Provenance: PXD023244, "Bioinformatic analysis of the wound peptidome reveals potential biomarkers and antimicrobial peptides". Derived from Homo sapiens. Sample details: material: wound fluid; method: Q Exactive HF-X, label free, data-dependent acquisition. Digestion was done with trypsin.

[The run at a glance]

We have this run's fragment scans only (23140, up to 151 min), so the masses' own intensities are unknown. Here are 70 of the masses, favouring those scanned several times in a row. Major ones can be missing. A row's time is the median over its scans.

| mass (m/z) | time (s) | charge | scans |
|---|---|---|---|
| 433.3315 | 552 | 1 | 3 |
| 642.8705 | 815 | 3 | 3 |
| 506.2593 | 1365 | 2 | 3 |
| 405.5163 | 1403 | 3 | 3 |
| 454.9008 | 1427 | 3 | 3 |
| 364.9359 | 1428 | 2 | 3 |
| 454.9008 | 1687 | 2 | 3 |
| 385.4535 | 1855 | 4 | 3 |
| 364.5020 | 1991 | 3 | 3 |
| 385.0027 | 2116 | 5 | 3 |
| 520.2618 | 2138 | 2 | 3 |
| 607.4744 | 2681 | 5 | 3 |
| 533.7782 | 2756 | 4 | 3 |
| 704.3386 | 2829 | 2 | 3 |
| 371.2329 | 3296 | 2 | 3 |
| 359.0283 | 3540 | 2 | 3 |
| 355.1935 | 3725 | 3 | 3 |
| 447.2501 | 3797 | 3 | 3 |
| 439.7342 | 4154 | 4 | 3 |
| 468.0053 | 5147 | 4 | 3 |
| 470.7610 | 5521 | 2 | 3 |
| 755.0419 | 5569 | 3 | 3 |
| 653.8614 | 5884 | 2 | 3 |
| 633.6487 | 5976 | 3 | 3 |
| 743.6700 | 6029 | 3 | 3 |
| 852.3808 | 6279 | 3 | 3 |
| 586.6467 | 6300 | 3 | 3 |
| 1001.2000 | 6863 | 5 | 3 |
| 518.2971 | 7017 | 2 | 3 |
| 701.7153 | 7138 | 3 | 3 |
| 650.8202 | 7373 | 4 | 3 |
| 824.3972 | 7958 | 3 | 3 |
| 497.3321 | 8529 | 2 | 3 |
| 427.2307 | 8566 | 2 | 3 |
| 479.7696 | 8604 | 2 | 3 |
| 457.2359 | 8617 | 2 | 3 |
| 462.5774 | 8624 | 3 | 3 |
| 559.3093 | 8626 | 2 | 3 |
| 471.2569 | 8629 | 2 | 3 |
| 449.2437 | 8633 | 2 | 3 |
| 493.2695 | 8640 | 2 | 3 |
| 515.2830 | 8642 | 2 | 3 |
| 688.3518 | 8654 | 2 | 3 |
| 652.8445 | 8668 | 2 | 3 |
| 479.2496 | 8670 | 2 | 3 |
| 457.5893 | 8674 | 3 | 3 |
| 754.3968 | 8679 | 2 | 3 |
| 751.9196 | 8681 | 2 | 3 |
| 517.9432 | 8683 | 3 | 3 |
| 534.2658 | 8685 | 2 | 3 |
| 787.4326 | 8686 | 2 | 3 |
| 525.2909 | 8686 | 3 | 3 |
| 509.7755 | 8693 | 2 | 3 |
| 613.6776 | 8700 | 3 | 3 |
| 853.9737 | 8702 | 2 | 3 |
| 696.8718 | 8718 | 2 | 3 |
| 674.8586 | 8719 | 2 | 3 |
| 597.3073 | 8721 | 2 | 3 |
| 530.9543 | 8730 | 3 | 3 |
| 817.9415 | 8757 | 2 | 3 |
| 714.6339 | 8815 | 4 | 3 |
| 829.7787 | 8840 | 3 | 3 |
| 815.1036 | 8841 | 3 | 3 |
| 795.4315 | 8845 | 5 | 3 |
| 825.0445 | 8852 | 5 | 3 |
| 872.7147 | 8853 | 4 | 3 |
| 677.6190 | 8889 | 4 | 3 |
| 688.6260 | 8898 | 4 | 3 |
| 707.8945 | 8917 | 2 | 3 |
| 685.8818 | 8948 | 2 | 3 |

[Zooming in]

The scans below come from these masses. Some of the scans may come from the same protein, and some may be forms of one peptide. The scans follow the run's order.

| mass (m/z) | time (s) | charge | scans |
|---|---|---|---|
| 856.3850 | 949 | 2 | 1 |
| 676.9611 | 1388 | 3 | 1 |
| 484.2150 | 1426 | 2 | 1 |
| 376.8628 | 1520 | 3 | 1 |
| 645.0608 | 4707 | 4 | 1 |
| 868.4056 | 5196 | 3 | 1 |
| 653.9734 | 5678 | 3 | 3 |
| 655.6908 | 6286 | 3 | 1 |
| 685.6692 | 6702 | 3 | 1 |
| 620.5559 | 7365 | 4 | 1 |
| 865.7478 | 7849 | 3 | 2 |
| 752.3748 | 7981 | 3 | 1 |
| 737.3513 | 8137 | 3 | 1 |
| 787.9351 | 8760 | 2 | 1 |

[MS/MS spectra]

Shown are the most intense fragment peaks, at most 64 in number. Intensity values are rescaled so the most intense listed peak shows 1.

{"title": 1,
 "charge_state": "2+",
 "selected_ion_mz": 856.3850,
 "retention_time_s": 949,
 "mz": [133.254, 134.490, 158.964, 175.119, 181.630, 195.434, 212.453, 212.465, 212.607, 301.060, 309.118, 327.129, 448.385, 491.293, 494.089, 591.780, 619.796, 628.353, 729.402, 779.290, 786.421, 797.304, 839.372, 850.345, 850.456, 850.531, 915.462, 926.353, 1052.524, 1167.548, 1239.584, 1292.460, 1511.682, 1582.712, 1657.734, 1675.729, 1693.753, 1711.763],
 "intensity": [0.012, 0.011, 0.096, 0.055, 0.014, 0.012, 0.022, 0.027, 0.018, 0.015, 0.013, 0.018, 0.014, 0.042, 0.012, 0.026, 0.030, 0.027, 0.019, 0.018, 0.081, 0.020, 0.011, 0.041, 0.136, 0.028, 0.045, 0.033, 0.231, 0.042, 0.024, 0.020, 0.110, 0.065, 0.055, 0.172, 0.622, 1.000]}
Labelled peaks: 175.119 is y1 +R | 491.293 is y4 +STK | 628.353 is y5 +H | 729.402 is y6 +T | 786.421 is y7 +G | 915.462 is y8 +E | 1052.524 is y9 +H | 1167.548 is y10 +D | 619.796 is y11^2+ +A | 1511.682 is y14 +GSE | 1582.712 is y15 +A | 797.304 is b8 | 926.353 is b9 +E | 327.129 is b4-H2O | 779.290 is b8-H2O | 1711.763 is p
Proposed peptides:
* EAGSEADHEGTHSTKR 0.99

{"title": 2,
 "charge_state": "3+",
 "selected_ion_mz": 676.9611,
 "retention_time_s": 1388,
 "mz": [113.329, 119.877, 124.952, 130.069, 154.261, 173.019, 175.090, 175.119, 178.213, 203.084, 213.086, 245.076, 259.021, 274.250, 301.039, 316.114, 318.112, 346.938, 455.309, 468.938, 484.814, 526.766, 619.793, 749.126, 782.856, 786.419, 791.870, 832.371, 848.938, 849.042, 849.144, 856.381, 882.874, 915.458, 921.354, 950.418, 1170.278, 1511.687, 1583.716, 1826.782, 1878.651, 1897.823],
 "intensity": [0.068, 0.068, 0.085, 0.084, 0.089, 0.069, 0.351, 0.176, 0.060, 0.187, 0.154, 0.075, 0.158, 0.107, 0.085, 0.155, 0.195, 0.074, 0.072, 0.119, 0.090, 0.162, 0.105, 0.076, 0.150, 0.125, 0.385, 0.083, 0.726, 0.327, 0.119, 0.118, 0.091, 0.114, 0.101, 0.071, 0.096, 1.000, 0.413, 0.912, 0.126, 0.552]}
Against scan 1, this peptide measures about 317.11 Da heavier. Shared peaks include scan 1's y1, y7, y8, y11^2+ and y14.
Labelled peaks: 175.119 is y1 +R | 786.419 is y7 | 915.458 is y8 +E | 526.766 is y9^2+ +H | 619.793 is y11^2+ +AD | 1511.687 is y14 +GSE | 791.870 is y15^2+ +A | 856.381 is y16^2+ +E | 1826.782 is y17 +D | 1897.823 is y18 +A | 203.084 is b2 +MA | 318.112 is b3 +D | 782.856 is y15-H2O^2+ | 175.090 is a2 | 245.076 is internal DE | 316.114 is internal ADE
Proposed peptides:
* MADEAGSEADHEGTHSTKR 0.99

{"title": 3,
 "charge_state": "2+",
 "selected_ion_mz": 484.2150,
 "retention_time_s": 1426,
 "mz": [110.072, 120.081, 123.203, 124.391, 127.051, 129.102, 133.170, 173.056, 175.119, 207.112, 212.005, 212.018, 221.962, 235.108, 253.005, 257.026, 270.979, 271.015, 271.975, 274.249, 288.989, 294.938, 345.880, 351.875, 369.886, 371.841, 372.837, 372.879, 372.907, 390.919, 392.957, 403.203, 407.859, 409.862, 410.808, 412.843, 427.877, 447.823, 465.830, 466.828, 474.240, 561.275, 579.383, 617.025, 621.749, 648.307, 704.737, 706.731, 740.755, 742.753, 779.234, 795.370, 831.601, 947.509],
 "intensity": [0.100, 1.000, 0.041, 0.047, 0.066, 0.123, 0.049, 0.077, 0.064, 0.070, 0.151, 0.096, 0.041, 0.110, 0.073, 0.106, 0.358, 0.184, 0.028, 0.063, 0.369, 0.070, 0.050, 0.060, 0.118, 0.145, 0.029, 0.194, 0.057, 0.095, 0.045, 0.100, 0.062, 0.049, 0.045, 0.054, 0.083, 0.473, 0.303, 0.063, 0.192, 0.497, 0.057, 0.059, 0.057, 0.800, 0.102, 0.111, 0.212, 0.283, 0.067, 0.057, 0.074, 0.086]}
Labelled peaks: 175.119 is y1 +R | 403.203 is y3 +NN | 474.240 is y4 +A | 561.275 is y5 +S | 648.307 is y6 +S | 795.370 is y7 +F | 173.056 is b2 +GD | 120.081 is imm F
Proposed peptides:
* GDFSSANNR 0.99

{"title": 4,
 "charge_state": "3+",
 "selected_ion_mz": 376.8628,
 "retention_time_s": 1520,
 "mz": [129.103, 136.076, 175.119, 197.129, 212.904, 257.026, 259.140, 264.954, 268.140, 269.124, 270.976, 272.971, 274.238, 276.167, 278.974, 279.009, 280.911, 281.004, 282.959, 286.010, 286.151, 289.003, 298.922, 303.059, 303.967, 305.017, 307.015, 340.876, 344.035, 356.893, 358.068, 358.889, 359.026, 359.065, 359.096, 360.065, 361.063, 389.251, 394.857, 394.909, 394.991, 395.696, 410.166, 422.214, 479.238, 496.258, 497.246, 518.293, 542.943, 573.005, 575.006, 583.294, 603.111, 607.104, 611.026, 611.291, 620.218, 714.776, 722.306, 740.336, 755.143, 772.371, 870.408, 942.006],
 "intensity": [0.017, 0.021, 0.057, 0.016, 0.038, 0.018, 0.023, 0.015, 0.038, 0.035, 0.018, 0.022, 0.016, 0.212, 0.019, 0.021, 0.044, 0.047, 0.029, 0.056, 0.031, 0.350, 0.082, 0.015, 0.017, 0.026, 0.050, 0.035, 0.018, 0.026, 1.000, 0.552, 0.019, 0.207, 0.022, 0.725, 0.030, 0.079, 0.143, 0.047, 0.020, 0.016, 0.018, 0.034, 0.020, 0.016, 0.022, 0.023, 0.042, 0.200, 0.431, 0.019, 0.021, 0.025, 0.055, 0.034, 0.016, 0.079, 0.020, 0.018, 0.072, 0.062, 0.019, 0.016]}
Labelled peaks: 175.119 is y1 +R | 276.167 is y2 +T | 389.251 is y3 +I | 518.293 is y4 +E | 286.151 is b2 +ER | 497.246 is b5 +PGG | 611.291 is b6 +N | 740.336 is b7 +E | 259.140 is y2-NH3 | 268.140 is b2-H2O | 269.124 is b2-NH3 | 479.238 is b5-H2O | 583.294 is a6
Proposed peptides:
* ERPGGNEITR 0.90

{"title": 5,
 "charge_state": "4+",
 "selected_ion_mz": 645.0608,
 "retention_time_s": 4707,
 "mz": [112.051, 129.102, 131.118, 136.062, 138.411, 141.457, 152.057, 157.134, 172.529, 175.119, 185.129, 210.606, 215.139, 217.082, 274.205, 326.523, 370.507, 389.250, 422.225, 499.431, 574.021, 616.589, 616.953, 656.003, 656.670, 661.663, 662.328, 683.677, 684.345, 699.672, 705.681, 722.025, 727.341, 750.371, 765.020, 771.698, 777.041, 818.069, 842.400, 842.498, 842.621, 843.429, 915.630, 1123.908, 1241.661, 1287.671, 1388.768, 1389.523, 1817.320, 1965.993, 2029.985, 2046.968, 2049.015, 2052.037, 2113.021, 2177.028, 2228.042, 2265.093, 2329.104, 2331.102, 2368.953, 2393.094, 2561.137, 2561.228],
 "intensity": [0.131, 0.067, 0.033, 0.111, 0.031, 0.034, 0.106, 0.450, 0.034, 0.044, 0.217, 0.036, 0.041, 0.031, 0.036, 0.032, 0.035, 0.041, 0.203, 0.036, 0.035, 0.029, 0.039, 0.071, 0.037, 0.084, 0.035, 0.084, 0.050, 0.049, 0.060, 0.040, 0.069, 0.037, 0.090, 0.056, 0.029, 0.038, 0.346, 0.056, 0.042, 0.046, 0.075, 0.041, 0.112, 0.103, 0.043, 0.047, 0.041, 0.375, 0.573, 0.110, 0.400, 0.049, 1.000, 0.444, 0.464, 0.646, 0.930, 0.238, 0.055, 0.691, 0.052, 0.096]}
Labelled peaks: 175.119 is y1 +R | 389.250 is y3 +IT | 843.429 is y8 | 422.225 is y8^2+ | 1241.661 is y11 +LER | 2029.985 is y17 | 2177.028 is y18 +M(ox) | 2393.094 is y20 +TD | 185.129 is b2 +AL | 1965.993 is y17-CH4SO | 2113.021 is y18-CH4SO | 2228.042 is y19-CH4SO | 2329.104 is y20-CH4SO | 157.134 is a2
Proposed peptides:
* ALTDM(ox)PQM(ox)RMELERPGGNEITR 0.25
* ALTDM(ox)PQMRM(ox)ELERPGGNEITR 0.20
* ALTDMPQM(ox)RM(ox)ELERPGGNEITR 0.15
* another sequence or form 0.40
These differ only in where the modification sits.

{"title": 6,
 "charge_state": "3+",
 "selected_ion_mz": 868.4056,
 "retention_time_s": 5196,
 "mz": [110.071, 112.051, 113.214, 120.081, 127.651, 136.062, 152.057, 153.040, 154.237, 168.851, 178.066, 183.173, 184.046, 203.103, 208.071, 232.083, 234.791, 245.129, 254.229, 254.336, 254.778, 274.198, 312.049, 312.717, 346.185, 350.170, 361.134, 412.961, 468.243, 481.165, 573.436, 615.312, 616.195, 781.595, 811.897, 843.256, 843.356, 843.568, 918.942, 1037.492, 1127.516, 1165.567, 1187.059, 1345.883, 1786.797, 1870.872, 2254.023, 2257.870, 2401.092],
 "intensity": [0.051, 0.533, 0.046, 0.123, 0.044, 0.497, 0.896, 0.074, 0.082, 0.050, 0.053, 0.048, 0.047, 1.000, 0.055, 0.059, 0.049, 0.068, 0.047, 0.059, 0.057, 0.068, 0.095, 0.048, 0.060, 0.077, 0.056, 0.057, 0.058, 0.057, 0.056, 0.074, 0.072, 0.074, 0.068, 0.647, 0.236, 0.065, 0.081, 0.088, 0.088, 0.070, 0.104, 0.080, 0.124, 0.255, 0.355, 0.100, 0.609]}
Labelled peaks: 203.103 is y2 +PS | 350.170 is y3 +F | 1165.567 is y22^2+ | 361.134 is b4 | 1786.797 is b17 | 2254.023 is b22 | 1127.516 is b22^2+ | 2401.092 is b23 +F | 468.243 is internal PGIAE | 615.312 is internal PGIAEF | 110.071 is imm H | 120.081 is imm F
Proposed peptides:
* GSESGIFTNTKESSSHHPGIAEFPS 0.60
* another sequence or form 0.40

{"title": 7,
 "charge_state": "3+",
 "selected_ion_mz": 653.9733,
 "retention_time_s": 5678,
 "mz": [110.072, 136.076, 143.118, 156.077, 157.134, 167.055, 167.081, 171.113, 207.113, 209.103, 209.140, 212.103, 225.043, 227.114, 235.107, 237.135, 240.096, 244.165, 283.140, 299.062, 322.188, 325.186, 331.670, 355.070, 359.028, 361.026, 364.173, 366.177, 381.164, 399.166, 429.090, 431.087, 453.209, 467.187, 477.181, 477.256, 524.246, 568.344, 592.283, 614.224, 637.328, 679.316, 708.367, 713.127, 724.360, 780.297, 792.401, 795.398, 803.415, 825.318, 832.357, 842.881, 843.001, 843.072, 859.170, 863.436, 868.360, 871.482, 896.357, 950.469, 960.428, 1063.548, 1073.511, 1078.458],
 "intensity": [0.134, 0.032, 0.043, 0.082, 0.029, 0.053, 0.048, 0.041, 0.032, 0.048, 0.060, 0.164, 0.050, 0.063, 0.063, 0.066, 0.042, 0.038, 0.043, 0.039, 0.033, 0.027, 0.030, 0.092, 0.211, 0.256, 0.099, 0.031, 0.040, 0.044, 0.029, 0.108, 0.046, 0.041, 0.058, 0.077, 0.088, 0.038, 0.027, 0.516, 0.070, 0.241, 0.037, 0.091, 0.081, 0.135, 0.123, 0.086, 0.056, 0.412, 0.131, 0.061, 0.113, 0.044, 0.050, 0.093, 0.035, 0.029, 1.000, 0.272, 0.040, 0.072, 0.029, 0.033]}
Labelled peaks: nothing assigned
Proposed peptides: no reliable match

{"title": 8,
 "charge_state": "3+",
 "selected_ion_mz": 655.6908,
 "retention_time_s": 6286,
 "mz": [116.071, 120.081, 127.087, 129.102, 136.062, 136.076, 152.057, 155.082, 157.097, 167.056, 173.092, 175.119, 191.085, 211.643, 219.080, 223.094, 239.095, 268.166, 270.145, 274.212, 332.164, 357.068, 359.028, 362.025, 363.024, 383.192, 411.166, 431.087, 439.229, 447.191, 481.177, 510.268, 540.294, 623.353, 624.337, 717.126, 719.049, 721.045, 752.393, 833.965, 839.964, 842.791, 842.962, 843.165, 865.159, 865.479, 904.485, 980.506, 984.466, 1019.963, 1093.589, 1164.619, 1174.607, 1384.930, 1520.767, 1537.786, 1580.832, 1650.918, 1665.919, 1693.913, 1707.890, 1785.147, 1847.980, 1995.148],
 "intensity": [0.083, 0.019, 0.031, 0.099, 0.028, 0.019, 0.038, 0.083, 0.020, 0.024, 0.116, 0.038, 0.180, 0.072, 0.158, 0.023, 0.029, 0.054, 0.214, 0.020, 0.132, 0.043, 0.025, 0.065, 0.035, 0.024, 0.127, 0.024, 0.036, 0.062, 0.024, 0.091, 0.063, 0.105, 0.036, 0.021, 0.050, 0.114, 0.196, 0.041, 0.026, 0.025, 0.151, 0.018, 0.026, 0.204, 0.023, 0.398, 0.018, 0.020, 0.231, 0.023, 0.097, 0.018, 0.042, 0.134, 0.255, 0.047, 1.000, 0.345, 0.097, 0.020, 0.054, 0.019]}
Labelled peaks: 175.119 is y1 +R | 439.229 is y3 +TY | 510.268 is y4 +A | 623.353 is y5 +I | 752.393 is y6 +E | 865.479 is y7 +I | 980.506 is y8 +D | 1093.589 is y9 +L | 1164.619 is y10 +A | 332.164 is internal LMS | 136.076 is imm Y
Proposed peptides:
* ELMSVKLALDIEIATYR 0.90

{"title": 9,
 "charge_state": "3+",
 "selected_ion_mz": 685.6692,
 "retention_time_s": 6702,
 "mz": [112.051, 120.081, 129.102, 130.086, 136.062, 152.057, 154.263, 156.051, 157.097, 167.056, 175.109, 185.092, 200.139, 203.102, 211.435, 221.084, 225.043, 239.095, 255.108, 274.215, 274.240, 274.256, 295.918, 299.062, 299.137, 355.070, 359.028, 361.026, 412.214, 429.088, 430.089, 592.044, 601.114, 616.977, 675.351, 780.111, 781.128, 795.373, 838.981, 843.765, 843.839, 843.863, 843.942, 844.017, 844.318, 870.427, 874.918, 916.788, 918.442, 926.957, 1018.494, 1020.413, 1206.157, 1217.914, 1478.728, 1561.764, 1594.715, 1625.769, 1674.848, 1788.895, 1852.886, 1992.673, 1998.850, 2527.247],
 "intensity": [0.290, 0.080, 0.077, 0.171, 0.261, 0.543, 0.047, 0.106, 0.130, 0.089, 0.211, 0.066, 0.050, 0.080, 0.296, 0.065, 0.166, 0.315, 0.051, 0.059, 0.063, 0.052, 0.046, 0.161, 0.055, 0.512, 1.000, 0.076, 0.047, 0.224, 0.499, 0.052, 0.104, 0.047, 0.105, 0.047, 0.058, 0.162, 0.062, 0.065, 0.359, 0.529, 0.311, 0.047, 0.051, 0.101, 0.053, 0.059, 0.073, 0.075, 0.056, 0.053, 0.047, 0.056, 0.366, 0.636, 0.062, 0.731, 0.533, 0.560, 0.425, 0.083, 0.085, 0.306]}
Labelled peaks: 795.373 is y7 | 675.351 is y12^2+ | 1478.728 is y13 +E | 1625.769 is y14 +M(ox) | 1852.886 is y16 +NI | 926.957 is y16^2+ | 203.102 is b2 +TT | 1561.764 is y14-CH4SO | 1674.848 is y15-CH4SO | 1788.895 is y16-CH4SO | 918.442 is y16-NH3^2+ | 185.092 is b2-H2O | 299.137 is b3-H2O | 412.214 is b4-H2O | 874.918 is b16-H2O^2+ | 175.109 is a2 | 120.081 is imm F
Proposed peptides:
* TTNIM(ox)EILRGDFSSANNR 0.50
* another sequence or form 0.50

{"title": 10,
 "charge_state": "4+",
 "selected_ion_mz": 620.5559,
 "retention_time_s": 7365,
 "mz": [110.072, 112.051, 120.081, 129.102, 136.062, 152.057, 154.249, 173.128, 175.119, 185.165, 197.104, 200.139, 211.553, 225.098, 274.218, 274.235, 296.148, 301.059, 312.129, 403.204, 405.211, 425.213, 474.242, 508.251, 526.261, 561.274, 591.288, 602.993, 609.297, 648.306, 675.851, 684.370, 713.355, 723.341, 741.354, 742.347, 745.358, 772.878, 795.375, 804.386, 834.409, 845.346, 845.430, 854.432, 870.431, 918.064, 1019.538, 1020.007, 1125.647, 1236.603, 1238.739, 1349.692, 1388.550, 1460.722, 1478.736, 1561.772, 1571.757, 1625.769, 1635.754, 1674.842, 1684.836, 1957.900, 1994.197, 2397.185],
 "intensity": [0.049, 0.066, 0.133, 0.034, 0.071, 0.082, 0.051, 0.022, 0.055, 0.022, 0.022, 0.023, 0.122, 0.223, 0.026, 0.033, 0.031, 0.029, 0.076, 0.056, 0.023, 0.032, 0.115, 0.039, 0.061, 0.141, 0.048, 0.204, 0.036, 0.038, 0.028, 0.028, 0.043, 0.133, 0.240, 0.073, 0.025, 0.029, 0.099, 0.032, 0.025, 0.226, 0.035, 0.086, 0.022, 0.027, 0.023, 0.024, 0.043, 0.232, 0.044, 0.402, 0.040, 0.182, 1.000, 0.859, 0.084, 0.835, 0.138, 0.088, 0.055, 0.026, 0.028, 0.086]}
Relative to scan 3, this peptide measures about 1511.78 Da heavier. Shared peaks include that scan's y1, y3, y4, y5, y6 and y7. Shifted by that mass: that scan's b2 to 1684.836 (b15 here).
Labelled peaks: 175.119 is y1 +R | 403.204 is y3 +NN | 474.242 is y4 +A | 561.274 is y5 +S | 648.306 is y6 +S | 795.375 is y7 +F | 1236.603 is y11 | 1349.692 is y12 +I | 1478.736 is y13 +E | 1625.769 is y14 +M(ox) | 225.098 is b2 +SH | 312.129 is b3 +S | 425.213 is b4 +L | 526.261 is b5 +T | 741.354 is b7 +TN | 854.432 is b8 +I | 1684.836 is b15 | 1460.722 is y13-H2O | 1561.772 is y14-CH4SO | 804.386 is y14-H2O^2+ | 508.251 is b5-H2O | 609.297 is b6-H2O | 723.341 is b7-H2O | 834.409 is b15-NH3^2+ | 197.104 is a2 | 713.355 is a7 | 110.072 is imm H | 120.081 is imm F
Proposed peptides:
* SHSLTTNIM(ox)EILRGDFSSANNR 0.99

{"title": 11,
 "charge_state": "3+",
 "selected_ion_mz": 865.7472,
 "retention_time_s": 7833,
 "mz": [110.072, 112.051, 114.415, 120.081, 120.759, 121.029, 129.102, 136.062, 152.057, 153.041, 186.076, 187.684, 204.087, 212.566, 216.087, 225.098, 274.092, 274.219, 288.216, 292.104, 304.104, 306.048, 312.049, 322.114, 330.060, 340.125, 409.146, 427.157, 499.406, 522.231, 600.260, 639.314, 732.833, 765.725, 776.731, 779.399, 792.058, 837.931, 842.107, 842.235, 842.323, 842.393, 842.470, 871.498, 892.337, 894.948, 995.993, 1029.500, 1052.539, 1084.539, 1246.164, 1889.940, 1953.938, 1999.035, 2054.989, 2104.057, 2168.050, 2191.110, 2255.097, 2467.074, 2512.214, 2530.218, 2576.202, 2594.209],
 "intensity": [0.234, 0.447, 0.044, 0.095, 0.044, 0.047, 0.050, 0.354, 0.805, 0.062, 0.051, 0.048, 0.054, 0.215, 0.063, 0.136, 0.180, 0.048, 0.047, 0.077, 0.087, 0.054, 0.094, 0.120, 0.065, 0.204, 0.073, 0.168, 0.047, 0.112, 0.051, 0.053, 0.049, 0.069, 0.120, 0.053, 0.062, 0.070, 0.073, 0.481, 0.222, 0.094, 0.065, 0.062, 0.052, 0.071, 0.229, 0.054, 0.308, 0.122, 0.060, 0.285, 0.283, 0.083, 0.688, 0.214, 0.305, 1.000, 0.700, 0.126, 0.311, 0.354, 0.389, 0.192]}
Labelled peaks: 1953.938 is y17 | 2054.989 is y18 +T | 2168.050 is y19 +L | 1084.539 is y19^2+ | 2255.097 is y20 +S | 340.125 is b3 +DSH | 427.157 is b4 +S | 1889.940 is y17-CH4SO | 1052.539 is y19-CH4SO^2+ | 2191.110 is y20-CH4SO | 322.114 is b3-H2O | 409.146 is b4-H2O | 522.231 is b5-H2O | 2594.209 is p | 110.072 is imm H | 120.081 is imm F
Proposed peptides:
* DSHSLTTNIM(ox)EILRGDFSSANNR selected as M+1 0.60
* another sequence or form 0.40

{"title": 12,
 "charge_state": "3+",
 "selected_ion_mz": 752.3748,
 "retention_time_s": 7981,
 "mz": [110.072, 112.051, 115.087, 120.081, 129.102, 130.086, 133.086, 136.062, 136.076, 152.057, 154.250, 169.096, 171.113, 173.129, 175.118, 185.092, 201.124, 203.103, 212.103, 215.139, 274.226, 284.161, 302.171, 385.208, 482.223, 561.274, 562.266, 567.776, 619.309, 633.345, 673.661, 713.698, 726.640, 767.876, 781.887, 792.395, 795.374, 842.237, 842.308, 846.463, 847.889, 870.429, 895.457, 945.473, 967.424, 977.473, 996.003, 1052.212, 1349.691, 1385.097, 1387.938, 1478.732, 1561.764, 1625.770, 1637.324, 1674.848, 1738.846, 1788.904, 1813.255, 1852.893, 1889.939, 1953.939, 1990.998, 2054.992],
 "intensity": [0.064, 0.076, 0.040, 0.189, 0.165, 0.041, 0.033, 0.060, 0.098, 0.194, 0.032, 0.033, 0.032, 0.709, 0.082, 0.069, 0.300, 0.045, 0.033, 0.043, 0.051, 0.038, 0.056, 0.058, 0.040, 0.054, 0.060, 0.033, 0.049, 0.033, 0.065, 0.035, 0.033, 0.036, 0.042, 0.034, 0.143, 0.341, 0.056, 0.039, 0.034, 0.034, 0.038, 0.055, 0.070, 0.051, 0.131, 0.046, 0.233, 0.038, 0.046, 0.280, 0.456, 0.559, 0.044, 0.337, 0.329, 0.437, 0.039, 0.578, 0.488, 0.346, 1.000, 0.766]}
Relative to scan 10, the neutral mass is about 224.09 Da lighter. The peaks in common include scan 10's y1, y5, y7, y12, y13 and y14. Shifted by that mass: scan 10's b4 to 201.124 (b2 here), b5 to 302.171 (b3 here).
Labelled peaks: 175.118 is y1 +R | 561.274 is y5 | 795.374 is y7 +FS | 967.424 is y9 +GD | 562.266 is y10^2+ +R | 1349.691 is y12 +IL | 1478.732 is y13 +E | 1625.770 is y14 +M(ox) | 1738.846 is y15 +I | 1953.939 is y17 +TN | 977.473 is y17^2+ | 2054.992 is y18 +T | 201.124 is b2 +SL | 302.171 is b3 +T | 1852.893 is b17 | 1561.764 is y14-CH4SO | 1674.848 is y15-CH4SO | 1788.904 is y16-CH4SO | 1889.939 is y17-CH4SO | 945.473 is y17-CH4SO^2+ | 1990.998 is y18-CH4SO | 284.161 is b3-H2O | 385.208 is b4-H2O | 173.129 is a2 | 185.092 is internal TT-H2O | 203.103 is internal TT | 215.139 is internal LT | 120.081 is imm F
Proposed peptides:
* SLTTNIM(ox)EILRGDFSSANNR 0.99

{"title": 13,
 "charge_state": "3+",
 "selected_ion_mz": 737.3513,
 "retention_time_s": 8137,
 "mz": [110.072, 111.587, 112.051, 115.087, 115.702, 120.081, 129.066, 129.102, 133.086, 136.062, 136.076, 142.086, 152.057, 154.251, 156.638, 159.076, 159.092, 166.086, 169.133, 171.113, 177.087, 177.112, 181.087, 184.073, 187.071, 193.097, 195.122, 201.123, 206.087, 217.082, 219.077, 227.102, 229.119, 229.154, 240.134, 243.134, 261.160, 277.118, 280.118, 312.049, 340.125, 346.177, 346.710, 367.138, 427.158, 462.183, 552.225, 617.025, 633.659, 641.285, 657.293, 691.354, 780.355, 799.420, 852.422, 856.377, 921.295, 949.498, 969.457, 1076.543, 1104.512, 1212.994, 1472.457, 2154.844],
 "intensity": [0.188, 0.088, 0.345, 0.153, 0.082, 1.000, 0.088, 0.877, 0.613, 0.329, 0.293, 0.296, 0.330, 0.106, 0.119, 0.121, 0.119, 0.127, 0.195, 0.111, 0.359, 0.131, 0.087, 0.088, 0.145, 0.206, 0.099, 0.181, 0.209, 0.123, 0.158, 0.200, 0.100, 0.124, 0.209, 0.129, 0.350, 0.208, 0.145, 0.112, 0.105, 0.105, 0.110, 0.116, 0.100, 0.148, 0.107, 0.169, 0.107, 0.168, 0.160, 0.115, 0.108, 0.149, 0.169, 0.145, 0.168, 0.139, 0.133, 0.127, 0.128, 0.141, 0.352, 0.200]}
Labelled peaks: 177.087 is y2 +SA | 852.422 is y8 | 340.125 is b3 +DSH | 427.158 is b4 +S | 641.285 is b6 +LT | 856.377 is b8 +TN | 969.457 is b9 +I | 159.076 is y2-H2O | 1076.543 is y10-H2O | 110.072 is imm H | 120.081 is imm F
Proposed peptides:
* DSHSLTTNIM(ox)EILRGDFSSA 0.90

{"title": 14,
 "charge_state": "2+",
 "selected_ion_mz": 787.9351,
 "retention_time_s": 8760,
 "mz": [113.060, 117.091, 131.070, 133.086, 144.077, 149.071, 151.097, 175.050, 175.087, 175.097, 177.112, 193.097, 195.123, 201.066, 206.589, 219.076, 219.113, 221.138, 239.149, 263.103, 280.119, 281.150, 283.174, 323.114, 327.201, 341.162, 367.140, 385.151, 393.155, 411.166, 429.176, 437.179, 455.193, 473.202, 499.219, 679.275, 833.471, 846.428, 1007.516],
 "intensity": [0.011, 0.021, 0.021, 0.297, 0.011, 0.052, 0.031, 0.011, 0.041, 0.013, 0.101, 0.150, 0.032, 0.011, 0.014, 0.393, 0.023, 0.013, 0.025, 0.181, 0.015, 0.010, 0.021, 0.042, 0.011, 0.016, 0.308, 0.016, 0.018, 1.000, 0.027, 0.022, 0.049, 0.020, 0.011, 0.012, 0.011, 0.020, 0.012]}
Labelled peaks: nothing assigned
Proposed peptides: unassigned

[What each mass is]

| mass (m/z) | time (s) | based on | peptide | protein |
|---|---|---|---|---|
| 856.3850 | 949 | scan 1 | EAGSEADHEGTHSTKR | FGA |
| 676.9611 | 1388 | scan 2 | MADEAGSEADHEGTHSTKR | FGA |
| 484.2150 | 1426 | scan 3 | GDFSSANNR | FGA |
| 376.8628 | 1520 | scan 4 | ERPGGNEITR | FGA |
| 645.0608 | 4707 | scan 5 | ALTDM(ox)PQM(ox)RMELERPGGNEITR (only a guess) | FGA, if the peptide is right |
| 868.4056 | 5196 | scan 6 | GSESGIFTNTKESSSHHPGIAEFPS (uncertain) | FGA, if the peptide is right |
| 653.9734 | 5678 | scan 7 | no label | - |
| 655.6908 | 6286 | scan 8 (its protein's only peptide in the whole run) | ELMSVKLALDIEIATYR | KRT7 (or a close relative) (rests on one peptide) |
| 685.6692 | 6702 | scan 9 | TTNIM(ox)EILRGDFSSANNR (only a guess) | FGA, if the peptide is right |
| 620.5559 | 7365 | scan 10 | SHSLTTNIM(ox)EILRGDFSSANNR | FGA |
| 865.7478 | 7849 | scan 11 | DSHSLTTNIM(ox)EILRGDFSSANNR selected as M+1 (uncertain) | FGA, if the peptide is right |
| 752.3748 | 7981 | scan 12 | SLTTNIM(ox)EILRGDFSSANNR | FGA |
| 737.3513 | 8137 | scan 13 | DSHSLTTNIM(ox)EILRGDFSSA | FGA |
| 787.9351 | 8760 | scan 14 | no label | - |

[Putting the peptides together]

- Scans 1, 2, 3, 4, 10, 12 and 13: 7 peptides of Fibrinogen alpha chain (FGA, P02671). These scans cover residues 101-123, 262-271 and 603-621 of its 866 residues. Scans 5, 6, 9 and 11 may belong here too.